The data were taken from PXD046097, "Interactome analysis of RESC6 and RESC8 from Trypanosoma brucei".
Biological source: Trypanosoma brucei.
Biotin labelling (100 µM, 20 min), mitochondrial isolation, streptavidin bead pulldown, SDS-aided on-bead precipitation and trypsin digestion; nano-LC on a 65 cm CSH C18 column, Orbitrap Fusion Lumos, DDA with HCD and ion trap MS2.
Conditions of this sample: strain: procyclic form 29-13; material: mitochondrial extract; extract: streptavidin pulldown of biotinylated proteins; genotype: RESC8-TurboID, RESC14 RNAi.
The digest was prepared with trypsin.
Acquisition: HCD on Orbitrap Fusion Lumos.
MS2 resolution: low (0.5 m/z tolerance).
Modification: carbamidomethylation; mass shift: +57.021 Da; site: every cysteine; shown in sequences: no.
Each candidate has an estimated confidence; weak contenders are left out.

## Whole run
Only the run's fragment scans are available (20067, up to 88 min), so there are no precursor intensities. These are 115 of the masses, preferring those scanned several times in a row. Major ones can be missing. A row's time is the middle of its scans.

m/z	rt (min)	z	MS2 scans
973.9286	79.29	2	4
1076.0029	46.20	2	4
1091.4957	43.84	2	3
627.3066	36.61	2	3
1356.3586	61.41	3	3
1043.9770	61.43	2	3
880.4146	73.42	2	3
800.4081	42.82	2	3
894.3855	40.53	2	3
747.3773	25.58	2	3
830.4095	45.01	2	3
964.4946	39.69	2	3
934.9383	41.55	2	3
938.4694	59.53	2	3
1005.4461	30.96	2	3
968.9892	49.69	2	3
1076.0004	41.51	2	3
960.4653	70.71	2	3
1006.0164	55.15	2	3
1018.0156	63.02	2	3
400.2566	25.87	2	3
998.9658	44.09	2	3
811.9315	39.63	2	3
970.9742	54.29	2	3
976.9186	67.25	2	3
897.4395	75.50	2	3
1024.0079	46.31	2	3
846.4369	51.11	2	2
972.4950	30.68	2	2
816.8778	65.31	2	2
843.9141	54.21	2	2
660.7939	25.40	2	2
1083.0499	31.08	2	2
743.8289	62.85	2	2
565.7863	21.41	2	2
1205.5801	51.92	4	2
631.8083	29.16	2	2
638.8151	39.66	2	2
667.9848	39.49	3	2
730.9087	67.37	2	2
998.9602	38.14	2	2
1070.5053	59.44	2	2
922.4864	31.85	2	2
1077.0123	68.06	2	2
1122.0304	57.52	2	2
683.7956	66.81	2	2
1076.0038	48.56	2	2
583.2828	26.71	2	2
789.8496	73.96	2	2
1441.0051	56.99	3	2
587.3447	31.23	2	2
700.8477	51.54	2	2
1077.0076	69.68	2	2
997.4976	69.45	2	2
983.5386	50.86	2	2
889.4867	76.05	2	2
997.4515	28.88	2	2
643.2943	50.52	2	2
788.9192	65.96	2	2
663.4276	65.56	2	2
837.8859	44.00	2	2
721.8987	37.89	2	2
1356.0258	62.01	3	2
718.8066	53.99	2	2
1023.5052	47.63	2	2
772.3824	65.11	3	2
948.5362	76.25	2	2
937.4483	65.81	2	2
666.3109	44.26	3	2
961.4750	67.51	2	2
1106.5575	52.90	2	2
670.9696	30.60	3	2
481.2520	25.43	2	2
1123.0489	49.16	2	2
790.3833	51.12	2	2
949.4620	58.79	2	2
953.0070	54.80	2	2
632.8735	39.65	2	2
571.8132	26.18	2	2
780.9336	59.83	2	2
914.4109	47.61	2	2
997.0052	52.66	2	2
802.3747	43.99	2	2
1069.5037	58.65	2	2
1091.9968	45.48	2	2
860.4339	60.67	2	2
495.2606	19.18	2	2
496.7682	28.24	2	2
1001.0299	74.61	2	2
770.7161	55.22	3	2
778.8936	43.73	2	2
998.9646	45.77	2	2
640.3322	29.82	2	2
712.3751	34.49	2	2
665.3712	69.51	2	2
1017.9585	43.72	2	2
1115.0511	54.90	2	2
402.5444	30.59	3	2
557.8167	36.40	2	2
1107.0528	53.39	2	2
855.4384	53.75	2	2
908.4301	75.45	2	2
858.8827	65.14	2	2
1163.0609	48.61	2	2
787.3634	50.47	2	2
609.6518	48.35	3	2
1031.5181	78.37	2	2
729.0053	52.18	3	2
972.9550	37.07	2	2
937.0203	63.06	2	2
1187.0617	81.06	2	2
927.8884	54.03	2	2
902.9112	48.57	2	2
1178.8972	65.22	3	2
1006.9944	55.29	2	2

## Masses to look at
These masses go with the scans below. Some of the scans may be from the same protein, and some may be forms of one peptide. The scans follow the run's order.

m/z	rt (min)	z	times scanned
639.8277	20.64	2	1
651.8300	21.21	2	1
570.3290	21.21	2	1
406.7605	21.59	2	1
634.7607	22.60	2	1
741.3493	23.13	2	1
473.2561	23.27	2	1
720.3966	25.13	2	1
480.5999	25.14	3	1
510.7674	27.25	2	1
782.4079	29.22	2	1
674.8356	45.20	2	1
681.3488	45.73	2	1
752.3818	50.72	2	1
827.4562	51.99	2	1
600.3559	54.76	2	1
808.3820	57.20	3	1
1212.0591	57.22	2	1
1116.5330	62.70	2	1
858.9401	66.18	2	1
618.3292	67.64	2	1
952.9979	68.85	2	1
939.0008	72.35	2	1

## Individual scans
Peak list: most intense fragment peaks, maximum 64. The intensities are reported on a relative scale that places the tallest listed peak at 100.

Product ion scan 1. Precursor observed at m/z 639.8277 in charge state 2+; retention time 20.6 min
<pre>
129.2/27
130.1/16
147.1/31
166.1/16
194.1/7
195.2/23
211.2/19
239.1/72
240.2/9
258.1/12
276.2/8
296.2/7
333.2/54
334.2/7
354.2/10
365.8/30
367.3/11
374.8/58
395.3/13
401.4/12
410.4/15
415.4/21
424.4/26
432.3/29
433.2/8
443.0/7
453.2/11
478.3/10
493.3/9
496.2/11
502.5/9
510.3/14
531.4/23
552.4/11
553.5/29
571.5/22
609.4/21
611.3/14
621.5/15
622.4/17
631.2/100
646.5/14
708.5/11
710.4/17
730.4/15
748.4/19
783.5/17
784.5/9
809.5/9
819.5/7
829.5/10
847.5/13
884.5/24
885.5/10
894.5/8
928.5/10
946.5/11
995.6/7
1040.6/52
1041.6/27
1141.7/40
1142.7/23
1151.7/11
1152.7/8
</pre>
Suggested sequence: HTGVTHDVVGEK (99%)
Source protein: 3-hydroxyacyl-CoA dehydrogenase C-terminal domain-containing protein (Tb10.70.3190, Q38BJ2)
Marked peaks: y1 +K at 147.1 | y2 +E at 276.2 | y3 +G at 333.2 | y4 +V at 432.3 | y5 +V at 531.4 | y6 +D at 646.5 | y7 +H at 783.5 | y8 +T at 884.5 | y8 2+ at 443.0 | y10 +GV at 1040.6 | y11 +T at 1141.7 | y11 2+ at 571.5 | b2 +HT at 239.1 | b3 +G at 296.2 | b4 +V at 395.3 | b5 +T at 496.2 | b7 +HD at 748.4 | b7 2+ at 374.8 | b8 +V at 847.5 | b8 2+ at 424.4 | b9 +V at 946.5 | b10 2+ +G at 502.5 | y1-H2O at 129.2 | b5-H2O at 478.3 | b7-H2O at 730.4 | b8-H2O at 829.5 | b9-H2O at 928.5 | a2 at 211.2 | a4 at 367.3 | a8 at 819.5 | p-H2O 2+ at 631.2 | y4 isotope at 433.2 | y7 isotope at 784.5 | y8 isotope at 885.5 | y10 isotope at 1041.6 | y11 isotope at 1142.7

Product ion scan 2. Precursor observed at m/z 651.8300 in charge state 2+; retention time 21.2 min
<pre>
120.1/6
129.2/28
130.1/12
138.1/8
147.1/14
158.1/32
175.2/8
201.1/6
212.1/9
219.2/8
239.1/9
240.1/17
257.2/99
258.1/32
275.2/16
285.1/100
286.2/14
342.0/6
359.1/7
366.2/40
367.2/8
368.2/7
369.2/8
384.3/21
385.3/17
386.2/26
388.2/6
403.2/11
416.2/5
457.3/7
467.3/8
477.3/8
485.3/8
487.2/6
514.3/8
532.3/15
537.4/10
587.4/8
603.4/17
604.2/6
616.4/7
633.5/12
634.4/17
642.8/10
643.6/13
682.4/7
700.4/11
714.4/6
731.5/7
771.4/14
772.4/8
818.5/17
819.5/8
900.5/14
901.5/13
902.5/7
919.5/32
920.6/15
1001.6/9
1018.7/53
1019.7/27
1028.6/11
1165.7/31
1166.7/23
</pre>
Suggested sequence: HFVTSQAEQQK (99%)
Source protein: Uncharacterized protein (Tb03.48K5.740, Q582N9)
Marked peaks: y1 +K at 147.1 | y2 +Q at 275.2 | y3 +Q at 403.2 | y4 +E at 532.3 | y5 +A at 603.4 | y6 +Q at 731.5 | y7 +S at 818.5 | y8 +T at 919.5 | y9 +V at 1018.7 | y10 +F at 1165.7 | b2 +HF at 285.1 | b3 +V at 384.3 | b4 +T at 485.3 | b6 +SQ at 700.4 | b7 +A at 771.4 | b8 +E at 900.5 | b9 +Q at 1028.6 | y1-H2O at 129.2 | y4-H2O at 514.3 | y6-NH3 at 714.4 | y9-NH3 at 1001.6 | b4-H2O at 467.3 | b6-H2O at 682.4 | a2 at 257.2 | a4 at 457.3 | b3-H2O or y6 2+ at 366.2 | y3-NH3 or b7 2+ at 386.2 | p-H2O 2+ at 642.8 | imm(F) at 120.1 | y5 isotope at 604.2 | b7 isotope at 772.4 | y7 isotope at 819.5 | y8 isotope at 920.6 | y9 isotope at 1019.7 | y10 isotope at 1166.7

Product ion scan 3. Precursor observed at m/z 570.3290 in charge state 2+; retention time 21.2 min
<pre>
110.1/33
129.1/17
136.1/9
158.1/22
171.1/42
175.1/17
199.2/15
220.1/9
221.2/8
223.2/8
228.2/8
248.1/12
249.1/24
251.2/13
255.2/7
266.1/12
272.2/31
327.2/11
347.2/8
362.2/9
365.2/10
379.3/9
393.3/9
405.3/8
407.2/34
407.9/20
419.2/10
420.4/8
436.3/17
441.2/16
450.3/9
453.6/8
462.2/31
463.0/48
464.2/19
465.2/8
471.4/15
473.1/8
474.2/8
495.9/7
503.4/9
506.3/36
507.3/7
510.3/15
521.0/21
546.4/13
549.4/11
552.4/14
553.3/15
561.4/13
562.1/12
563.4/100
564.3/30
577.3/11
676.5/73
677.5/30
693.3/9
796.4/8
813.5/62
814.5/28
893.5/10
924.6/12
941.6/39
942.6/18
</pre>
Suggested sequence: VVQHLGPHPR (99%)
Source protein: Transmembrane protein (Tb11.12.0014, Q384E9)
Marked peaks: y1 +R at 175.1 | y2 +P at 272.2 | y4 +PH at 506.3 | y5 +G at 563.4 | y6 +L at 676.5 | y7 +H at 813.5 | y7 2+ at 407.2 | y8 +Q at 941.6 | y8 2+ at 471.4 | y9 2+ +V at 521.0 | b2 +VV at 199.2 | b3 +Q at 327.2 | b4 +H at 464.2 | b5 +L at 577.3 | y1-NH3 at 158.1 | y2-NH3 at 255.2 | y7-NH3 at 796.4 | a2 at 171.1 | a4 at 436.3 | a5 at 549.4 | p-H2O 2+ at 561.4 | imm(H) at 110.1 | b4 isotope at 465.2 | y4 isotope at 507.3 | y5 isotope at 564.3 | y6 isotope at 677.5 | y7 isotope at 814.5 | y8 isotope at 942.6

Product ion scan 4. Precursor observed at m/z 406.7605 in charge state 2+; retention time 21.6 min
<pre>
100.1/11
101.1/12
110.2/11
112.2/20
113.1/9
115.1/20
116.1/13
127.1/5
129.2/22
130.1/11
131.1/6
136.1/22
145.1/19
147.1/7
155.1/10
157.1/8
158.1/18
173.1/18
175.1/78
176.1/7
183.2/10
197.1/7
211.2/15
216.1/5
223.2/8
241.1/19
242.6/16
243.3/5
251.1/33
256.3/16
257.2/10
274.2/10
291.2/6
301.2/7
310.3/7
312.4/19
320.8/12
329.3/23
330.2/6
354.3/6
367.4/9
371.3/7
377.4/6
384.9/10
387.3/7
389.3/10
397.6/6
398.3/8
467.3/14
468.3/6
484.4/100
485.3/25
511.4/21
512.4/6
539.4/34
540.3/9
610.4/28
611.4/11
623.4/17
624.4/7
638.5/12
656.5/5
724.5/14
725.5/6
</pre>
Suggested sequence: ATRPLVR (99%)
Source protein: 3-hydroxyacyl-CoA dehydrogenase C-terminal domain-containing protein (Tb10.70.3190, Q38BJ2)
Marked peaks: y1 +R at 175.1 | y2 +V at 274.2 | y3 +L at 387.3 | y4 +P at 484.4 | y5 2+ +R at 320.8 | y6 2+ +T at 371.3 | b2 +AT at 173.1 | b3 +R at 329.3 | b5 +PL at 539.4 | b6 +V at 638.5 | y1-H2O at 157.1 | y1-NH3 at 158.1 | y2-H2O at 256.3 | y4-NH3 at 467.3 | y5-NH3 at 623.4 | y6-NH3 at 724.5 | b2-H2O at 155.1 | a2 at 145.1 | a3 at 301.2 | a5 at 511.4 | a6 at 610.4 | y4-NH3 isotope at 468.3 | y4 isotope at 485.3 | b5 isotope at 540.3 | y5-NH3 isotope at 624.4 | y6-NH3 isotope at 725.5

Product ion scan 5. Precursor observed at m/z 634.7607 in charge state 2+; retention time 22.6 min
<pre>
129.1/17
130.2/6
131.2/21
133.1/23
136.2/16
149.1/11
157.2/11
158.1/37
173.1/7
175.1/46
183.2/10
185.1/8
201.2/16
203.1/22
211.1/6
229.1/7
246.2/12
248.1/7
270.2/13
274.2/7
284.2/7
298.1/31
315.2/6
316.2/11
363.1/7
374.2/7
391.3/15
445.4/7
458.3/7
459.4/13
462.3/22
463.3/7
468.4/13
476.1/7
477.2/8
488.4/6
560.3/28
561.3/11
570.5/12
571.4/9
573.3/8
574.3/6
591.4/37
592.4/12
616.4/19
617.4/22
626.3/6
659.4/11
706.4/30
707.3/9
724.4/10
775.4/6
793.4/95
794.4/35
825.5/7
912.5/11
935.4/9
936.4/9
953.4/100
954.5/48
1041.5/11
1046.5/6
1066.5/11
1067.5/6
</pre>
Suggested sequence: DSLCSDEASER (99%)
Source protein: RING-type domain-containing protein (Tb10.61.0560, Q387T9)
Marked peaks: y3 +SER at 391.3 | y4 +A at 462.3 | y5 +E at 591.4 | y6 +D at 706.4 | y7 +S at 793.4 | y8 +C at 953.4 | y8 2+ at 477.2 | y9 +L at 1066.5 | b2 +DS at 203.1 | b3 +L at 316.2 | b4 +C at 476.1 | y1-H2O at 157.2 | y1-NH3 at 158.1 | y3-NH3 at 374.2 | y4-NH3 at 445.4 | y5-H2O at 573.3 | y7-H2O at 775.4 | y8-H2O at 935.4 | y8-NH3 at 936.4 | b2-H2O at 185.1 | b3-H2O at 298.1 | b4-H2O at 458.3 | y1 or a2 at 175.1 | y4 isotope at 463.3 | y5 isotope at 592.4 | y6 isotope at 707.3 | y7 isotope at 794.4 | y8 isotope at 954.5 | y9 isotope at 1067.5

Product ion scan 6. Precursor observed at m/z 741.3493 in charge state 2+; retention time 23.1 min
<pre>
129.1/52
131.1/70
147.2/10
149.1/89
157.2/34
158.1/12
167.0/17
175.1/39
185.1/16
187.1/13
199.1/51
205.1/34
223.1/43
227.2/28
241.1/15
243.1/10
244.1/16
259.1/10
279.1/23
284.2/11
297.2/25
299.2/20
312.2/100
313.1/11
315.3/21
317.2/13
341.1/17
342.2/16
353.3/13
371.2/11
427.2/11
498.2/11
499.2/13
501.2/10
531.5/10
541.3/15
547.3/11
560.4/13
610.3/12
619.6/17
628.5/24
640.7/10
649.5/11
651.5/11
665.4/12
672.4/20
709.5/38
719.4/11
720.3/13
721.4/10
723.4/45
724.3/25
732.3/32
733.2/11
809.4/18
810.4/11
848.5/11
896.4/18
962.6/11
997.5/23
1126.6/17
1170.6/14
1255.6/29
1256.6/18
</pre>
Suggested sequence: LIEETSHMNDHR (99%)
Source protein: 3-hydroxyacyl-CoA dehydrogenase C-terminal domain-containing protein (Tb10.70.3190, Q38BJ2)
Marked peaks: y1 +R at 175.1 | y2 +H at 312.2 | y3 +D at 427.2 | y4 +N at 541.3 | y5 +M at 672.4 | y6 +H at 809.4 | y7 +S at 896.4 | y8 +T at 997.5 | y9 +E at 1126.6 | y10 +E at 1255.6 | y10 2+ at 628.5 | b2 +LI at 227.2 | b10 at 1170.6 | y1-H2O at 157.2 | a2 at 199.1 | p-H2O 2+ at 732.3 | y10 isotope at 1256.6

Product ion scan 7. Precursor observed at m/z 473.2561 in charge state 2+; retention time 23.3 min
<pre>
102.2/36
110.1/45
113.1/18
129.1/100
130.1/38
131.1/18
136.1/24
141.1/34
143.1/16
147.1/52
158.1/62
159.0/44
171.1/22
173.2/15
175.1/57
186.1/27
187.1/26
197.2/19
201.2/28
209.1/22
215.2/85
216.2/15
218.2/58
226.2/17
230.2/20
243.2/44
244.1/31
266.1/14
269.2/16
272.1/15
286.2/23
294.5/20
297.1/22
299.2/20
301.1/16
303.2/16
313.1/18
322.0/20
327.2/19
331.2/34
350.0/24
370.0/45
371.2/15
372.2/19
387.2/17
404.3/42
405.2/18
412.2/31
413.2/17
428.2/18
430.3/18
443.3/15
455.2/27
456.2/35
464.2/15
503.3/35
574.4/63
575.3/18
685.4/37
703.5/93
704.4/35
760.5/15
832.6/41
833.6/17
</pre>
Suggested sequence: LEEAVTQR (99%)
Source protein: Flagellar attachment zone protein 1 conserved domain-containing protein (Tb10.70.7320, Q38CF6)
Marked peaks: y1 +R at 175.1 | y2 +Q at 303.2 | y3 +T at 404.3 | y4 +V at 503.3 | y5 +A at 574.4 | y6 +E at 703.5 | y7 +E at 832.6 | b2 +LE at 243.2 | b3 +E at 372.2 | b4 +A at 443.3 | y2-NH3 at 286.2 | y3-NH3 at 387.2 | a2 at 215.2 | p-H2O 2+ at 464.2 | y5 isotope at 575.3 | y6 isotope at 704.4 | y7 isotope at 833.6

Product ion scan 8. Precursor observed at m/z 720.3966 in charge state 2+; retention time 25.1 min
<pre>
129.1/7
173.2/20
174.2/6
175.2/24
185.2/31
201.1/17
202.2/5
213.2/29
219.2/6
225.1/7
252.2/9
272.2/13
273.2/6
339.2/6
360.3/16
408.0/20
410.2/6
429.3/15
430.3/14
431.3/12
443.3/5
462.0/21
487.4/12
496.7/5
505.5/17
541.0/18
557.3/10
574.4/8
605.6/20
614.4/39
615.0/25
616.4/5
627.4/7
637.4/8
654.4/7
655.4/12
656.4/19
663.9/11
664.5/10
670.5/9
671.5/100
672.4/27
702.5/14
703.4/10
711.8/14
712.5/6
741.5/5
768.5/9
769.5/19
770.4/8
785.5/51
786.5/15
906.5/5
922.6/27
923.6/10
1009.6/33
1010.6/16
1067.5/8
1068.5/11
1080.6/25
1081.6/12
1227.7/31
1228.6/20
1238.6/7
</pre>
Suggested sequence: IVFASHNPSPSKR (99%)
Source protein: 3-hydroxyacyl-CoA dehydrogenase C-terminal domain-containing protein (Tb10.70.3190, Q38BJ2)
Marked peaks: y1 +R at 175.2 | y4 +PSK at 487.4 | y5 +S at 574.4 | y6 +P at 671.5 | y7 +N at 785.5 | y8 +H at 922.6 | y8 2+ at 462.0 | y9 +S at 1009.6 | y9 2+ at 505.5 | y10 +A at 1080.6 | y10 2+ at 541.0 | y11 +F at 1227.7 | y11 2+ at 614.4 | y12 2+ +V at 663.9 | b2 +IV at 213.2 | b3 +F at 360.3 | b4 +A at 431.3 | b6 +SH at 655.4 | b7 +N at 769.5 | y5-NH3 at 557.3 | y6-NH3 at 654.4 | y7-NH3 at 768.5 | y11-H2O 2+ at 605.6 | b6-H2O at 637.4 | a2 at 185.2 | a6 at 627.4 | a7 at 741.5 | p-H2O 2+ at 711.8 | y6 isotope at 672.4 | b7 isotope at 770.4 | y7 isotope at 786.5 | y8 isotope at 923.6 | y9 isotope at 1010.6 | y10 isotope at 1081.6 | y11 isotope at 1228.6

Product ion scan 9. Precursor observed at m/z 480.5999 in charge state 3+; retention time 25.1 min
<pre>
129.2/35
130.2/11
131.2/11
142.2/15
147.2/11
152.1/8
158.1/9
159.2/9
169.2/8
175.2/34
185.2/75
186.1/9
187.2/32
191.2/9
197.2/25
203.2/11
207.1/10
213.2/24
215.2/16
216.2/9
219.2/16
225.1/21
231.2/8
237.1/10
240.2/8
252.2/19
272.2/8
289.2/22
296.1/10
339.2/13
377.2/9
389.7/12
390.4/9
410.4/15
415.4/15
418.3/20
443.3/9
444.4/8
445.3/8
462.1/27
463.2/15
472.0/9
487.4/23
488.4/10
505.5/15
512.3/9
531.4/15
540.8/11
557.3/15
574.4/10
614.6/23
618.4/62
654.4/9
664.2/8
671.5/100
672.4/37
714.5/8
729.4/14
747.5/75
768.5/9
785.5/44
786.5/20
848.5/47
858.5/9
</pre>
The same neutral mass as scan 8, at another charge and at about the same time. Shared peaks include that scan's y5, y6, y7, y8 2+, y9 2+, y10 2+, y11 2+ and y12 2+.
Suggested sequence: IVFASHNPSPSKR (99%)
Source protein: 3-hydroxyacyl-CoA dehydrogenase C-terminal domain-containing protein (Tb10.70.3190, Q38BJ2)
Marked peaks: y1 +R at 175.2 | y3 +SK at 390.4 | y4 +P at 487.4 | y5 +S at 574.4 | y6 +P at 671.5 | y7 +N at 785.5 | y8 2+ +H at 462.1 | y9 2+ +S at 505.5 | y10 2+ +A at 540.8 | y11 2+ +F at 614.6 | y12 2+ +V at 664.2 | b2 +IV at 213.2 | y1-NH3 at 158.1 | y5-NH3 at 557.3 | b8-H2O at 848.5 | a2 at 185.2 | y4 isotope at 488.4 | y6 isotope at 672.4 | y7 isotope at 786.5

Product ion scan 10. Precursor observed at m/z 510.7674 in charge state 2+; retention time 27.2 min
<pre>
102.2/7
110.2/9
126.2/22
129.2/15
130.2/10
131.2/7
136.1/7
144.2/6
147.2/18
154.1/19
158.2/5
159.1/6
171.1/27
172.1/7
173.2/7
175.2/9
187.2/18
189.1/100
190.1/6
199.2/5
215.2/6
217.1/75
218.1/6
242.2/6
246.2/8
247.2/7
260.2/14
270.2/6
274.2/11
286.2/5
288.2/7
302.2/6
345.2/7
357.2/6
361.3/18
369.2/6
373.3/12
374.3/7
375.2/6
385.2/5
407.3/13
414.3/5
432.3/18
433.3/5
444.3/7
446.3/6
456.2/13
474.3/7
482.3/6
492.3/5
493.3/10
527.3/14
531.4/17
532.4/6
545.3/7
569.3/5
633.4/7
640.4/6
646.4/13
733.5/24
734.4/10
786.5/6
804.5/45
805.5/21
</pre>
Suggested sequence: SEASDVATIK (99%)
Source protein: RING-type domain-containing protein (Tb10.61.0560, Q387T9)
Marked peaks: y1 +K at 147.2 | y3 +TI at 361.3 | y4 +A at 432.3 | y5 +V at 531.4 | y6 +D at 646.4 | y7 +S at 733.5 | y8 +A at 804.5 | b2 +SE at 217.1 | b3 +A at 288.2 | b4 +S at 375.2 | y1-H2O at 129.2 | y4-H2O at 414.3 | y8-H2O at 786.5 | b2-H2O at 199.2 | b3-H2O at 270.2 | b4-H2O at 357.2 | a2 at 189.1 | y2 or a3 at 260.2 | y4 isotope at 433.3 | y5 isotope at 532.4 | y7 isotope at 734.4 | y8 isotope at 805.5

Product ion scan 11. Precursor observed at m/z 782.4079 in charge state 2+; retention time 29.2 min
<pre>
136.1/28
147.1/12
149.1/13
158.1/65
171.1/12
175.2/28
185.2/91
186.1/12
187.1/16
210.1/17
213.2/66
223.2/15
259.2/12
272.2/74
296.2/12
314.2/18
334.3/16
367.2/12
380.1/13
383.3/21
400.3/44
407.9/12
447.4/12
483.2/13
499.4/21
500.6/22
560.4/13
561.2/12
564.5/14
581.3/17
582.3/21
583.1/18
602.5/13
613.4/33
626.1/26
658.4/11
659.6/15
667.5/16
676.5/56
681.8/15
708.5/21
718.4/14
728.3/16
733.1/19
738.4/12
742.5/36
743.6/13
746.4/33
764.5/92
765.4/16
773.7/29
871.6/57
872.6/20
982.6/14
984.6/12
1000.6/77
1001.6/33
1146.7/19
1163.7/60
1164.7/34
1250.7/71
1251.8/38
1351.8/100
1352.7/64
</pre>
Suggested sequence: VLTSYEEENVKPR (99%)
Source protein: Flagellar attachment zone protein 1 conserved domain-containing protein (Tb10.70.7320, Q38CF6)
Marked peaks: y1 +R at 175.2 | y2 +P at 272.2 | y3 +K at 400.3 | y4 +V at 499.4 | y5 +N at 613.4 | y6 +E at 742.5 | y7 +E at 871.6 | y8 +E at 1000.6 | y9 +Y at 1163.7 | y9 2+ at 582.3 | y10 +S at 1250.7 | y10 2+ at 626.1 | y11 +T at 1351.8 | y11 2+ at 676.5 | y12 2+ +L at 733.1 | b2 +VL at 213.2 | b3 +T at 314.2 | b5 +SY at 564.5 | a2 at 185.2 | b4-H2O or y3-NH3 at 383.3 | b10-H2O or y9-NH3 at 1146.7 | p-H2O 2+ at 773.7 | imm(Y) at 136.1 | y6 isotope at 743.6 | y7 isotope at 872.6 | y8 isotope at 1001.6 | y10 isotope at 1251.8 | y11 isotope at 1352.7

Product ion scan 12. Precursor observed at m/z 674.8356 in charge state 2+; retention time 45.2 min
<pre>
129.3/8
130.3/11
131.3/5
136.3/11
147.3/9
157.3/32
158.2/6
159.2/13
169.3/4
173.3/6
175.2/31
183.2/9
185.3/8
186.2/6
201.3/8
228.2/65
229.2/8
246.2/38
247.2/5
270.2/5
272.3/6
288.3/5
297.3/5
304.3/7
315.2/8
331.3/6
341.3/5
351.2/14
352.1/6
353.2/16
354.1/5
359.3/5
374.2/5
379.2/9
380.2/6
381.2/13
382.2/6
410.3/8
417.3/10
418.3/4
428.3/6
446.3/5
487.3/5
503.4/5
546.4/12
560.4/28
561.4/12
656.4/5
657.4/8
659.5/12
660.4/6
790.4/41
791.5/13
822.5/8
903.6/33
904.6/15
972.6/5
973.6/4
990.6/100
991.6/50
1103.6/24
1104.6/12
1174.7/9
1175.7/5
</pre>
Suggested sequence: SSALSLDEEIER (99%)
Source protein: 3-hydroxyacyl-CoA dehydrogenase C-terminal domain-containing protein (Tb10.70.3190, Q38BJ2)
Marked peaks: y1 +R at 175.2 | y2 +E at 304.3 | y3 +I at 417.3 | y4 +E at 546.4 | y6 +DE at 790.4 | y7 +L at 903.6 | y8 +S at 990.6 | y9 +L at 1103.6 | y10 +A at 1174.7 | b3 +SSA at 246.2 | b4 +L at 359.3 | b5 +S at 446.3 | y5-H2O at 657.4 | y8-H2O at 972.6 | b3-H2O at 228.2 | b4-H2O at 341.3 | b5-H2O at 428.3 | b7-H2O at 656.4 | a2 at 147.3 | a4 at 331.3 | y1-H2O or b2-H2O at 157.3 | y6 isotope at 791.5 | y7 isotope at 904.6 | y8 isotope at 991.6 | y9 isotope at 1104.6 | y10 isotope at 1175.7

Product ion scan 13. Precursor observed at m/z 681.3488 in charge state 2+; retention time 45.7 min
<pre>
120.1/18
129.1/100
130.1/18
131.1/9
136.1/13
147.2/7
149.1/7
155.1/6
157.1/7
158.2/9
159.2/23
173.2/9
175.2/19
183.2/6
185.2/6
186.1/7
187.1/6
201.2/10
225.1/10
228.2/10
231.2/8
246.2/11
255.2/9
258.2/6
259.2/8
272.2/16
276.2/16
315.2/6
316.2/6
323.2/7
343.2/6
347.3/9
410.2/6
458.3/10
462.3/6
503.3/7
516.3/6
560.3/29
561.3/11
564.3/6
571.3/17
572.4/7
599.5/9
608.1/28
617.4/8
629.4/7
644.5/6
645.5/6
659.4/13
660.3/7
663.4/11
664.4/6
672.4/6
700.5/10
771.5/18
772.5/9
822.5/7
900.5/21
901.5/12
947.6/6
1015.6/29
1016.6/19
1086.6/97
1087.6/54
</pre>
Suggested sequence: FKADEAELWPR (99%)
Source protein: 3-hydroxyacyl-CoA dehydrogenase C-terminal domain-containing protein (Tb10.70.3190, Q38BJ2)
Marked peaks: y1 +R at 175.2 | y2 +P at 272.2 | y3 +W at 458.3 | y4 +L at 571.3 | y5 +E at 700.5 | y6 +A at 771.5 | y7 +E at 900.5 | y8 +D at 1015.6 | y9 +A at 1086.6 | y10 2+ +K at 608.1 | b2 +FK at 276.2 | b3 +A at 347.3 | b4 +D at 462.3 | y1-H2O at 157.1 | y1-NH3 at 158.2 | y2-NH3 at 255.2 | b2-H2O at 258.2 | b2-NH3 at 259.2 | b6-H2O at 644.5 | b6-NH3 at 645.5 | p-H2O 2+ at 672.4 | imm(W) at 159.2 | y4 isotope at 572.4 | y6 isotope at 772.5 | y7 isotope at 901.5 | y8 isotope at 1016.6 | y9 isotope at 1087.6

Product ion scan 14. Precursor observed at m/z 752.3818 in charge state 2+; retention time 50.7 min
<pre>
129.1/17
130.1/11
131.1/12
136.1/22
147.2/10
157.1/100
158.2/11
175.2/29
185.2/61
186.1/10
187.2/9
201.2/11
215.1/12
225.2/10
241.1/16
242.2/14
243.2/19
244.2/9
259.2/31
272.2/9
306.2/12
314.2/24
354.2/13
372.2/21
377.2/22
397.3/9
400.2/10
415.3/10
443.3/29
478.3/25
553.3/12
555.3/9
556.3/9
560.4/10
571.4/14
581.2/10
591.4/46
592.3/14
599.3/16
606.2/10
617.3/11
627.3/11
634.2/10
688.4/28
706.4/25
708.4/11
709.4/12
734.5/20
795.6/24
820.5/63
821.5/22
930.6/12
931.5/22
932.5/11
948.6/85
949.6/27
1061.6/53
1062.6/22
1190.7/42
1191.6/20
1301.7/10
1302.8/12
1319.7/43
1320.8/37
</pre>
Suggested sequence: AIEELQNDLTAMR (99%)
Source protein: Succinate dehydrogenase subunit (Tb06.4M18.1060, Q584Q7)
Marked peaks: y1 +R at 175.2 | y2 +M at 306.2 | y3 +A at 377.2 | y4 +T at 478.3 | y5 +L at 591.4 | y6 +D at 706.4 | y7 +N at 820.5 | y8 +Q at 948.6 | y9 +L at 1061.6 | y10 +E at 1190.7 | y11 +E at 1319.7 | b2 +AI at 185.2 | b3 +E at 314.2 | b4 +E at 443.3 | b5 +L at 556.3 | y6-H2O at 688.4 | y8-H2O at 930.6 | y8-NH3 at 931.5 | a2 at 157.1 | a4 at 415.3 | y11-H2O or a12 at 1301.7 | y5 isotope at 592.3 | y7 isotope at 821.5 | y8-NH3 isotope at 932.5 | y8 isotope at 949.6 | y9 isotope at 1062.6 | y10 isotope at 1191.6 | y11 isotope at 1320.8

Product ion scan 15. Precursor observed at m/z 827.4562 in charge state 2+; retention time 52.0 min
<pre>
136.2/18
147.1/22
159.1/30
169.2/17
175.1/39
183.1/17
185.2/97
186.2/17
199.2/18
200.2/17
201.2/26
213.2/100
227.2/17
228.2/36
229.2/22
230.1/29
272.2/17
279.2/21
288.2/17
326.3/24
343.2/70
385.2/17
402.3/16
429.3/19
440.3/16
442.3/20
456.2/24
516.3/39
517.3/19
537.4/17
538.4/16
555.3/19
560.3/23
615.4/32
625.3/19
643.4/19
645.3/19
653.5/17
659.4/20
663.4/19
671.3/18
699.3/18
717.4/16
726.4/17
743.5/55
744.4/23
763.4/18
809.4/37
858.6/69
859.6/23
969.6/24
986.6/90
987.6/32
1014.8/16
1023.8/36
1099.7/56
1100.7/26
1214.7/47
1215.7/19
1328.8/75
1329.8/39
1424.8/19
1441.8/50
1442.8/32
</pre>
Suggested sequence: VIINDLQDQVNNLR (99%)
Source protein: Uncharacterized protein (Tb03.48K5.740, Q582N9)
Marked peaks: y1 +R at 175.1 | y2 +L at 288.2 | y3 +N at 402.3 | y4 +N at 516.3 | y5 +V at 615.4 | y6 +Q at 743.5 | y7 +D at 858.6 | y8 +Q at 986.6 | y9 +L at 1099.7 | y10 +D at 1214.7 | y11 +N at 1328.8 | y12 +I at 1441.8 | b2 +VI at 213.2 | b3 +I at 326.3 | b4 +N at 440.3 | b5 +D at 555.3 | y3-NH3 at 385.2 | y6-NH3 at 726.4 | y8-NH3 at 969.6 | y12-NH3 at 1424.8 | b5-H2O at 537.4 | a2 at 185.2 | y6 isotope at 744.4 | y7 isotope at 859.6 | y8 isotope at 987.6 | y9 isotope at 1100.7 | y10 isotope at 1215.7 | y11 isotope at 1329.8 | y12 isotope at 1442.8

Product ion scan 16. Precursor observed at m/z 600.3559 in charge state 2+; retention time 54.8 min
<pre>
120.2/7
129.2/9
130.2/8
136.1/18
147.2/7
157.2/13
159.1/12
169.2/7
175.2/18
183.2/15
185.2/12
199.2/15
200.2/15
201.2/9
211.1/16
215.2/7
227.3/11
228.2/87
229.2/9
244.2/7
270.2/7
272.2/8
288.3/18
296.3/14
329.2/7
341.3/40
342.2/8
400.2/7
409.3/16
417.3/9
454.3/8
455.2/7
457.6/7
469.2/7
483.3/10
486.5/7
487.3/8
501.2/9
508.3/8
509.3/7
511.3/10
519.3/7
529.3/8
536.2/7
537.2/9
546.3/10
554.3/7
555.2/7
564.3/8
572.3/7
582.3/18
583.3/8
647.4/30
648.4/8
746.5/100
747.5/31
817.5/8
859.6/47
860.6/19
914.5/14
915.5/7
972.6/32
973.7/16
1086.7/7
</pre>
Suggested sequence: LNLIVTEELR (99%)
Source protein: RING-type domain-containing protein (Tb10.61.0560, Q387T9)
Marked peaks: y1 +R at 175.2 | y2 +L at 288.3 | y3 +E at 417.3 | y4 +E at 546.3 | y5 +T at 647.4 | y6 +V at 746.5 | y7 +I at 859.6 | y8 +L at 972.6 | y9 +N at 1086.7 | b2 +LN at 228.2 | b3 +L at 341.3 | b4 +I at 454.3 | y1-H2O at 157.2 | y2-H2O at 270.2 | y3-NH3 at 400.2 | y4-NH3 at 529.3 | b2-NH3 at 211.1 | y5 isotope at 648.4 | y6 isotope at 747.5 | y7 isotope at 860.6 | y8 isotope at 973.7

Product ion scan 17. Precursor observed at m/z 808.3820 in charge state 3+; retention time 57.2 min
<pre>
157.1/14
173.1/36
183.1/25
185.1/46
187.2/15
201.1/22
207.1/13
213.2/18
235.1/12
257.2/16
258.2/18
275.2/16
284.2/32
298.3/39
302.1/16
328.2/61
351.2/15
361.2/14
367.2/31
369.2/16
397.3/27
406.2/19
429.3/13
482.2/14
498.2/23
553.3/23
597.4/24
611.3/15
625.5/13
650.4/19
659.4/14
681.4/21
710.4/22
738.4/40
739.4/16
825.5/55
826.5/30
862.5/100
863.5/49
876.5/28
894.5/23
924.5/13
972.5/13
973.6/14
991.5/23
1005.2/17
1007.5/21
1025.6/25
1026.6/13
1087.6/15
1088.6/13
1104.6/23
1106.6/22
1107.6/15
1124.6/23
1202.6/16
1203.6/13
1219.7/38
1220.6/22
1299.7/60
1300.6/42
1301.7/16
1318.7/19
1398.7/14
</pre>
Suggested sequence: EATLIDNHMVPDDFSGGAFMQK (90%)
Source protein: 3-hydroxyacyl-CoA dehydrogenase C-terminal domain-containing protein (Tb10.70.3190, Q38BJ2)
Marked peaks: y2 +QK at 275.2 | y3 +M at 406.2 | y4 +F at 553.3 | y6 +GA at 681.4 | y7 +G at 738.4 | y8 +S at 825.5 | y9 +F at 972.5 | y10 +D at 1087.6 | y11 +D at 1202.6 | y12 +P at 1299.7 | y12 2+ at 650.4 | y13 +V at 1398.7 | y18 2+ at 1005.2 | b2 +EA at 201.1 | b3 +T at 302.1 | b8 at 894.5 | b9 +M at 1025.6 | b10 +V at 1124.6 | b11 2+ +P at 611.3 | y2-H2O at 257.2 | y2-NH3 at 258.2 | b2-H2O at 183.1 | b3-H2O at 284.2 | b4-H2O at 397.3 | b8-H2O at 876.5 | b9-H2O at 1007.5 | b10-H2O at 1106.6 | b12-H2O at 1318.7 | a2 at 173.1 | y8 isotope at 826.5 | b9 isotope at 1026.6 | b10-H2O isotope at 1107.6 | y11 isotope at 1203.6 | y12 isotope at 1300.6

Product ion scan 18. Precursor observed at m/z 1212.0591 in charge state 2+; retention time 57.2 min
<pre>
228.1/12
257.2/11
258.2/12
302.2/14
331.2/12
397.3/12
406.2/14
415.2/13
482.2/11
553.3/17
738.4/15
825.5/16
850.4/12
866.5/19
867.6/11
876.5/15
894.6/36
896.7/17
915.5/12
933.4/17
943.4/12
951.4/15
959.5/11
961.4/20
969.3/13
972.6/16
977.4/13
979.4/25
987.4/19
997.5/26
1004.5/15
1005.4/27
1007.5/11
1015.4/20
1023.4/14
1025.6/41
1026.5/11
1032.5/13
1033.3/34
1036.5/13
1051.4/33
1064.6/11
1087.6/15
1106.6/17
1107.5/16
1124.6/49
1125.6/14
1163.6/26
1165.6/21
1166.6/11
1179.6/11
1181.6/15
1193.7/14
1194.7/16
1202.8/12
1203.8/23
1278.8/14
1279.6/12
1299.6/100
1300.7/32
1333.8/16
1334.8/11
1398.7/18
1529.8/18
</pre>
The same neutral mass as scan 17, in a different charge state and at about the same time. Shared peaks include scan 17's y3, y4, y7, y8, y9, y10, y12 and y13.
Suggested sequence: EATLIDNHMVPDDFSGGAFMQK (99%)
Source protein: 3-hydroxyacyl-CoA dehydrogenase C-terminal domain-containing protein (Tb10.70.3190, Q38BJ2)
Marked peaks: y3 +MQK at 406.2 | y4 +F at 553.3 | y7 +GGA at 738.4 | y8 +S at 825.5 | y9 +F at 972.6 | y10 +D at 1087.6 | y12 +PD at 1299.6 | y13 +V at 1398.7 | y14 +M at 1529.8 | b3 +EAT at 302.2 | b4 +L at 415.2 | b8 at 894.6 | b9 +M at 1025.6 | b10 +V at 1124.6 | y2-H2O at 257.2 | y2-NH3 at 258.2 | b4-H2O at 397.3 | b8-H2O at 876.5 | b9-H2O at 1007.5 | b10-H2O at 1106.6 | a8 at 866.5 | a9 at 997.5 | b9 isotope at 1026.5 | b10 isotope at 1125.6 | y12 isotope at 1300.7

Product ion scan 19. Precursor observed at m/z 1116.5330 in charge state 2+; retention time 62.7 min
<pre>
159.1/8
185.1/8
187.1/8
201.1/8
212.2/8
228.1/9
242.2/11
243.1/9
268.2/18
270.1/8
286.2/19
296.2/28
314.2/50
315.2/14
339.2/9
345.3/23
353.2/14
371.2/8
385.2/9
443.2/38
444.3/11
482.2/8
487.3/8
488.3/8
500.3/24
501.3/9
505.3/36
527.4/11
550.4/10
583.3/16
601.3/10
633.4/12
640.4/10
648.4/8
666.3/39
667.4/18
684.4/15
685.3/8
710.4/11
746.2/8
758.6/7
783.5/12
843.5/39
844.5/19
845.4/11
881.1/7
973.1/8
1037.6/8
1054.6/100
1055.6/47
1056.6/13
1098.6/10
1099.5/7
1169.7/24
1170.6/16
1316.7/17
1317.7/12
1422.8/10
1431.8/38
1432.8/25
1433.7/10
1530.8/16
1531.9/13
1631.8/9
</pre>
Suggested sequence: (ac)-GTIEGTTVDFDPNPLQCPTK (99%)
Source protein: Uncharacterized protein (Tb03.48K5.740, Q582N9)
Marked peaks: y3 +PTK at 345.3 | y4 +C at 505.3 | y5 +Q at 633.4 | y7 +PL at 843.5 | y9 +PN at 1054.6 | y10 +D at 1169.7 | y11 +F at 1316.7 | y12 +D at 1431.8 | y13 +V at 1530.8 | y14 +T at 1631.8 | b2 +(ac)-GT at 201.1 | b3 +I at 314.2 | b4 +E at 443.2 | b5 +G at 500.3 | b6 +T at 601.3 | y4-H2O at 487.3 | y9-NH3 at 1037.6 | b3-H2O at 296.2 | b5-H2O at 482.2 | b6-H2O at 583.3 | b7-H2O at 684.4 | b8-H2O at 783.5 | a3 at 286.2 | b4 isotope at 444.3 | b5 isotope at 501.3 | y7 isotope at 844.5 | y9 isotope at 1055.6 | y10 isotope at 1170.6 | y11 isotope at 1317.7 | y12 isotope at 1432.8 | y13 isotope at 1531.9

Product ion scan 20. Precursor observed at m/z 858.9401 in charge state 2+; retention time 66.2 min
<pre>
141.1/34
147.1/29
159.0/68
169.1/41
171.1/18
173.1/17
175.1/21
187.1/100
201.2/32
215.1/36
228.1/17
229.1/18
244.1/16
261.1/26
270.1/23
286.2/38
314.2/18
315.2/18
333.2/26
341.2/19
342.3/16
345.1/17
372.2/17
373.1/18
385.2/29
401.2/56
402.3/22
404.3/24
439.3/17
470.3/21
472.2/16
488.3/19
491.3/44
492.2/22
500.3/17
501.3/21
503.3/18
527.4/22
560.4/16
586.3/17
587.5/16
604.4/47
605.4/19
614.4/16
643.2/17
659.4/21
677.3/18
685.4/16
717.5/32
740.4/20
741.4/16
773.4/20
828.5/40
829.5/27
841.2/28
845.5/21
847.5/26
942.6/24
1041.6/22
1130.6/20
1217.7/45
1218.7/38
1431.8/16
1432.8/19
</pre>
Suggested sequence: DAVDVSDAVQLLTENK (99%)
Source protein: Flagellar attachment zone protein 1 conserved domain-containing protein (Tb10.70.7320, Q38CF6)
Marked peaks: y1 +K at 147.1 | y2 +N at 261.1 | y4 +TE at 491.3 | y5 +L at 604.4 | y6 +L at 717.5 | y7 +Q at 845.5 | y10 +DAV at 1130.6 | y11 +S at 1217.7 | y13 +DV at 1431.8 | b2 +DA at 187.1 | b3 +V at 286.2 | b4 +D at 401.2 | b5 +V at 500.3 | b8 +SDA at 773.4 | y2-NH3 at 244.1 | y3-H2O at 372.2 | y5-H2O at 586.3 | y7-NH3 at 828.5 | b2-H2O at 169.1 | a2 at 159.0 | a5 at 472.2 | a4 or y3-NH3 at 373.1 | y5 isotope at 605.4 | y7-NH3 isotope at 829.5 | y11 isotope at 1218.7

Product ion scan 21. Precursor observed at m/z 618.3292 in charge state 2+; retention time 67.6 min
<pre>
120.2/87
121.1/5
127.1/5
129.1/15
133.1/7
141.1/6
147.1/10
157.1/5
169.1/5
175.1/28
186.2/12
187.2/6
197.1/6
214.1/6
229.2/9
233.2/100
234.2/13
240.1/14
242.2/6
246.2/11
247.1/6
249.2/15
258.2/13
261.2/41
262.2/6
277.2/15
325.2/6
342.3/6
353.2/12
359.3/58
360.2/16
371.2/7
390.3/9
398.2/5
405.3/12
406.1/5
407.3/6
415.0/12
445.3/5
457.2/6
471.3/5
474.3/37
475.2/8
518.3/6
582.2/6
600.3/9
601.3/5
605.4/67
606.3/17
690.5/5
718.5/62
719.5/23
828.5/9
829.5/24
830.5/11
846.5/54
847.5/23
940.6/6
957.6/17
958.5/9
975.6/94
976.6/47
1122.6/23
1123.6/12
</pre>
Suggested sequence: LFEQLMDLAR (99%)
Source protein: RING-type domain-containing protein (Tb10.61.0560, Q387T9)
Marked peaks: y1 +R at 175.1 | y2 +A at 246.2 | y3 +L at 359.3 | y4 +D at 474.3 | y5 +M at 605.4 | y6 +L at 718.5 | y7 +Q at 846.5 | y8 +E at 975.6 | y9 +F at 1122.6 | b2 +LF at 261.2 | b3 +E at 390.3 | b4 +Q at 518.3 | y1-H2O at 157.1 | y2-NH3 at 229.2 | y3-NH3 at 342.3 | y4-NH3 at 457.2 | y7-H2O at 828.5 | y7-NH3 at 829.5 | y7-H2O 2+ at 415.0 | y8-H2O at 957.6 | a2 at 233.2 | imm(F) at 120.2 | y3 isotope at 360.2 | y4 isotope at 475.2 | y5 isotope at 606.3 | y6 isotope at 719.5 | y7-NH3 isotope at 830.5 | y7 isotope at 847.5 | y8 isotope at 976.6 | y9 isotope at 1123.6

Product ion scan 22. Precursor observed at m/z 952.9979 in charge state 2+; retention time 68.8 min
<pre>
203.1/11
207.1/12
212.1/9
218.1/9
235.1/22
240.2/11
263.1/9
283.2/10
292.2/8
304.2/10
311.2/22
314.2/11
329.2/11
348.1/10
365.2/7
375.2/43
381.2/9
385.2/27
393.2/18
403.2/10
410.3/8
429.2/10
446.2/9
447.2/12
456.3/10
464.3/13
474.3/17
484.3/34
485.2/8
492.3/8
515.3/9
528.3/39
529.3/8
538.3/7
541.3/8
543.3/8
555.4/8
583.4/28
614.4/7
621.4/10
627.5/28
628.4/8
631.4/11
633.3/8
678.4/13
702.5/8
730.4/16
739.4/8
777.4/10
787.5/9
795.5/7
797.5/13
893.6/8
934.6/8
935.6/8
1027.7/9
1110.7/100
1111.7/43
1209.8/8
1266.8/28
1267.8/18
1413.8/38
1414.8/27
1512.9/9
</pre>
Suggested sequence: YAGTVFGVPTDAVVFYAK (99%)
Source protein: Transmembrane protein (Tb11.12.0014, Q384E9)
Marked peaks: y2 +AK at 218.1 | y3 +Y at 381.2 | y4 +F at 528.3 | y5 +V at 627.5 | y7 +AV at 797.5 | y10 +PTD at 1110.7 | y11 +V at 1209.8 | y12 +G at 1266.8 | y13 +F at 1413.8 | y14 +V at 1512.9 | b2 +YA at 235.1 | b3 +G at 292.2 | b4 +T at 393.2 | b5 +V at 492.3 | b8 +FGV at 795.5 | b4-H2O at 375.2 | b5-H2O at 474.3 | b6-H2O at 621.4 | b7-H2O at 678.4 | b8-H2O at 777.4 | a2 at 207.1 | a4 at 365.2 | a5 at 464.3 | y4 isotope at 529.3 | y5 isotope at 628.4 | y10 isotope at 1111.7 | y12 isotope at 1267.8 | y13 isotope at 1414.8

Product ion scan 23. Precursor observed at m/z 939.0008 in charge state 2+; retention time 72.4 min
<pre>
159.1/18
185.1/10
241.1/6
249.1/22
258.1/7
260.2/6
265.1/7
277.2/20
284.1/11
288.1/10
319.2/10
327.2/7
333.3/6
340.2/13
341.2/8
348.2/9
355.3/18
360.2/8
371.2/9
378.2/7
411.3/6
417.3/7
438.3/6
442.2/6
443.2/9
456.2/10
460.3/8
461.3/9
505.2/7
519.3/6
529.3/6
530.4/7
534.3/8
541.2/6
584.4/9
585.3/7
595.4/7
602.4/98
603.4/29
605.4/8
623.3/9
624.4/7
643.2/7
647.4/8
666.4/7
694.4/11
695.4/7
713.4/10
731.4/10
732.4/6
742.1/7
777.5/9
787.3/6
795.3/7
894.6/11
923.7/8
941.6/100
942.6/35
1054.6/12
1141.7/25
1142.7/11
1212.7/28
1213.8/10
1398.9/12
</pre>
Suggested sequence: IYTTWASIPLEPWATK (99%)
Source protein: Succinate dehydrogenase subunit (Tb06.4M18.1060, Q584Q7)
Marked peaks: y3 +ATK at 319.2 | y4 +W at 505.2 | y5 +P at 602.4 | y6 +E at 731.4 | y8 +PL at 941.6 | y9 +I at 1054.6 | y10 +S at 1141.7 | y11 +A at 1212.7 | y12 +W at 1398.9 | b2 +IY at 277.2 | b3 +T at 378.2 | y5-H2O at 584.4 | y6-H2O at 713.4 | y8-H2O at 923.7 | b2-NH3 at 260.2 | b3-H2O at 360.2 | b4-H2O at 461.3 | b5-H2O at 647.4 | a2 at 249.1 | imm(W) at 159.1 | y5 isotope at 603.4 | y8 isotope at 942.6 | y10 isotope at 1142.7 | y11 isotope at 1213.8

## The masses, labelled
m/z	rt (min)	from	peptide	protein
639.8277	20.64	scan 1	HTGVTHDVVGEK	3-hydroxyacyl-CoA dehydrogenase C-terminal domain-containing protein (Q38BJ2)
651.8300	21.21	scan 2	HFVTSQAEQQK	Tb03.48K5.740
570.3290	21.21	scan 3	VVQHLGPHPR	Transmembrane protein (Q384E9)
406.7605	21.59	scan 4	ATRPLVR	3-hydroxyacyl-CoA dehydrogenase C-terminal domain-containing protein (Q38BJ2)
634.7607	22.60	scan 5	DSLCSDEASER	RING-type domain-containing protein (Q387T9)
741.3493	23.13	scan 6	LIEETSHMNDHR	3-hydroxyacyl-CoA dehydrogenase C-terminal domain-containing protein (Q38BJ2)
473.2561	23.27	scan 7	LEEAVTQR	Flagellar attachment zone protein 1 conserved domain-containing protein (Q38CF6)
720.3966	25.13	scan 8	IVFASHNPSPSKR	3-hydroxyacyl-CoA dehydrogenase C-terminal domain-containing protein (Q38BJ2)
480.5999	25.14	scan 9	IVFASHNPSPSKR	3-hydroxyacyl-CoA dehydrogenase C-terminal domain-containing protein (Q38BJ2)
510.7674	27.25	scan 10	SEASDVATIK	RING-type domain-containing protein (Q387T9)
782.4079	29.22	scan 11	VLTSYEEENVKPR	Flagellar attachment zone protein 1 conserved domain-containing protein (Q38CF6)
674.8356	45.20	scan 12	SSALSLDEEIER	3-hydroxyacyl-CoA dehydrogenase C-terminal domain-containing protein (Q38BJ2)
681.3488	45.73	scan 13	FKADEAELWPR	3-hydroxyacyl-CoA dehydrogenase C-terminal domain-containing protein (Q38BJ2)
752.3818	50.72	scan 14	AIEELQNDLTAMR	Succinate dehydrogenase subunit (Q584Q7)
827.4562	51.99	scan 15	VIINDLQDQVNNLR	Tb03.48K5.740
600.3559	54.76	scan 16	LNLIVTEELR	RING-type domain-containing protein (Q387T9)
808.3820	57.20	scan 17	EATLIDNHMVPDDFSGGAFMQK	3-hydroxyacyl-CoA dehydrogenase C-terminal domain-containing protein (Q38BJ2)
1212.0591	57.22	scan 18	EATLIDNHMVPDDFSGGAFMQK	3-hydroxyacyl-CoA dehydrogenase C-terminal domain-containing protein (Q38BJ2)
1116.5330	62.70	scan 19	(ac)-GTIEGTTVDFDPNPLQCPTK	Tb03.48K5.740
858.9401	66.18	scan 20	DAVDVSDAVQLLTENK	Flagellar attachment zone protein 1 conserved domain-containing protein (Q38CF6)
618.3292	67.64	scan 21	LFEQLMDLAR	RING-type domain-containing protein (Q387T9)
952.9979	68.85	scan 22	YAGTVFGVPTDAVVFYAK	Transmembrane protein (Q384E9)
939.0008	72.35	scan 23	IYTTWASIPLEPWATK	Succinate dehydrogenase subunit (Q584Q7)

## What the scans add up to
- Scans 1, 4, 6, 8, 9, 12, 13, 17 and 18: 7 peptides of 3-hydroxyacyl-CoA dehydrogenase C-terminal domain-containing protein (Tb10.70.3190, Q38BJ2). These scans cover residues 252-264, 331-342, 345-351, 392-425, 825-835 and 1008-1019 of its 1183 residues.
- Scans 2, 15 and 19: 3 peptides of Uncharacterized protein (Tb03.48K5.740, Q582N9). These scans cover residues 2-21, 78-91 and 181-191 of its 1063 residues.
- Scans 3 and 22: 2 peptides of Transmembrane protein (Tb11.12.0014, Q384E9). These scans cover residues 65-82 and 159-168 of its 277 residues.
- Scans 5, 10, 16 and 21: 4 peptides of RING-type domain-containing protein (Tb10.61.0560, Q387T9). These scans cover residues 429-438, 461-470, 557-566 and 569-579 of its 1748 residues.
- Scans 7, 11 and 20: 3 peptides of Flagellar attachment zone protein 1 conserved domain-containing protein (Tb10.70.7320, Q38CF6). These scans cover residues 380-395, 795-807 and 1064-1071 of its 1719 residues.
- Scans 14 and 23: 2 peptides of Succinate dehydrogenase subunit (Tb06.4M18.1060, Q584Q7). These scans cover residues 27-42 and 211-223 of its 240 residues.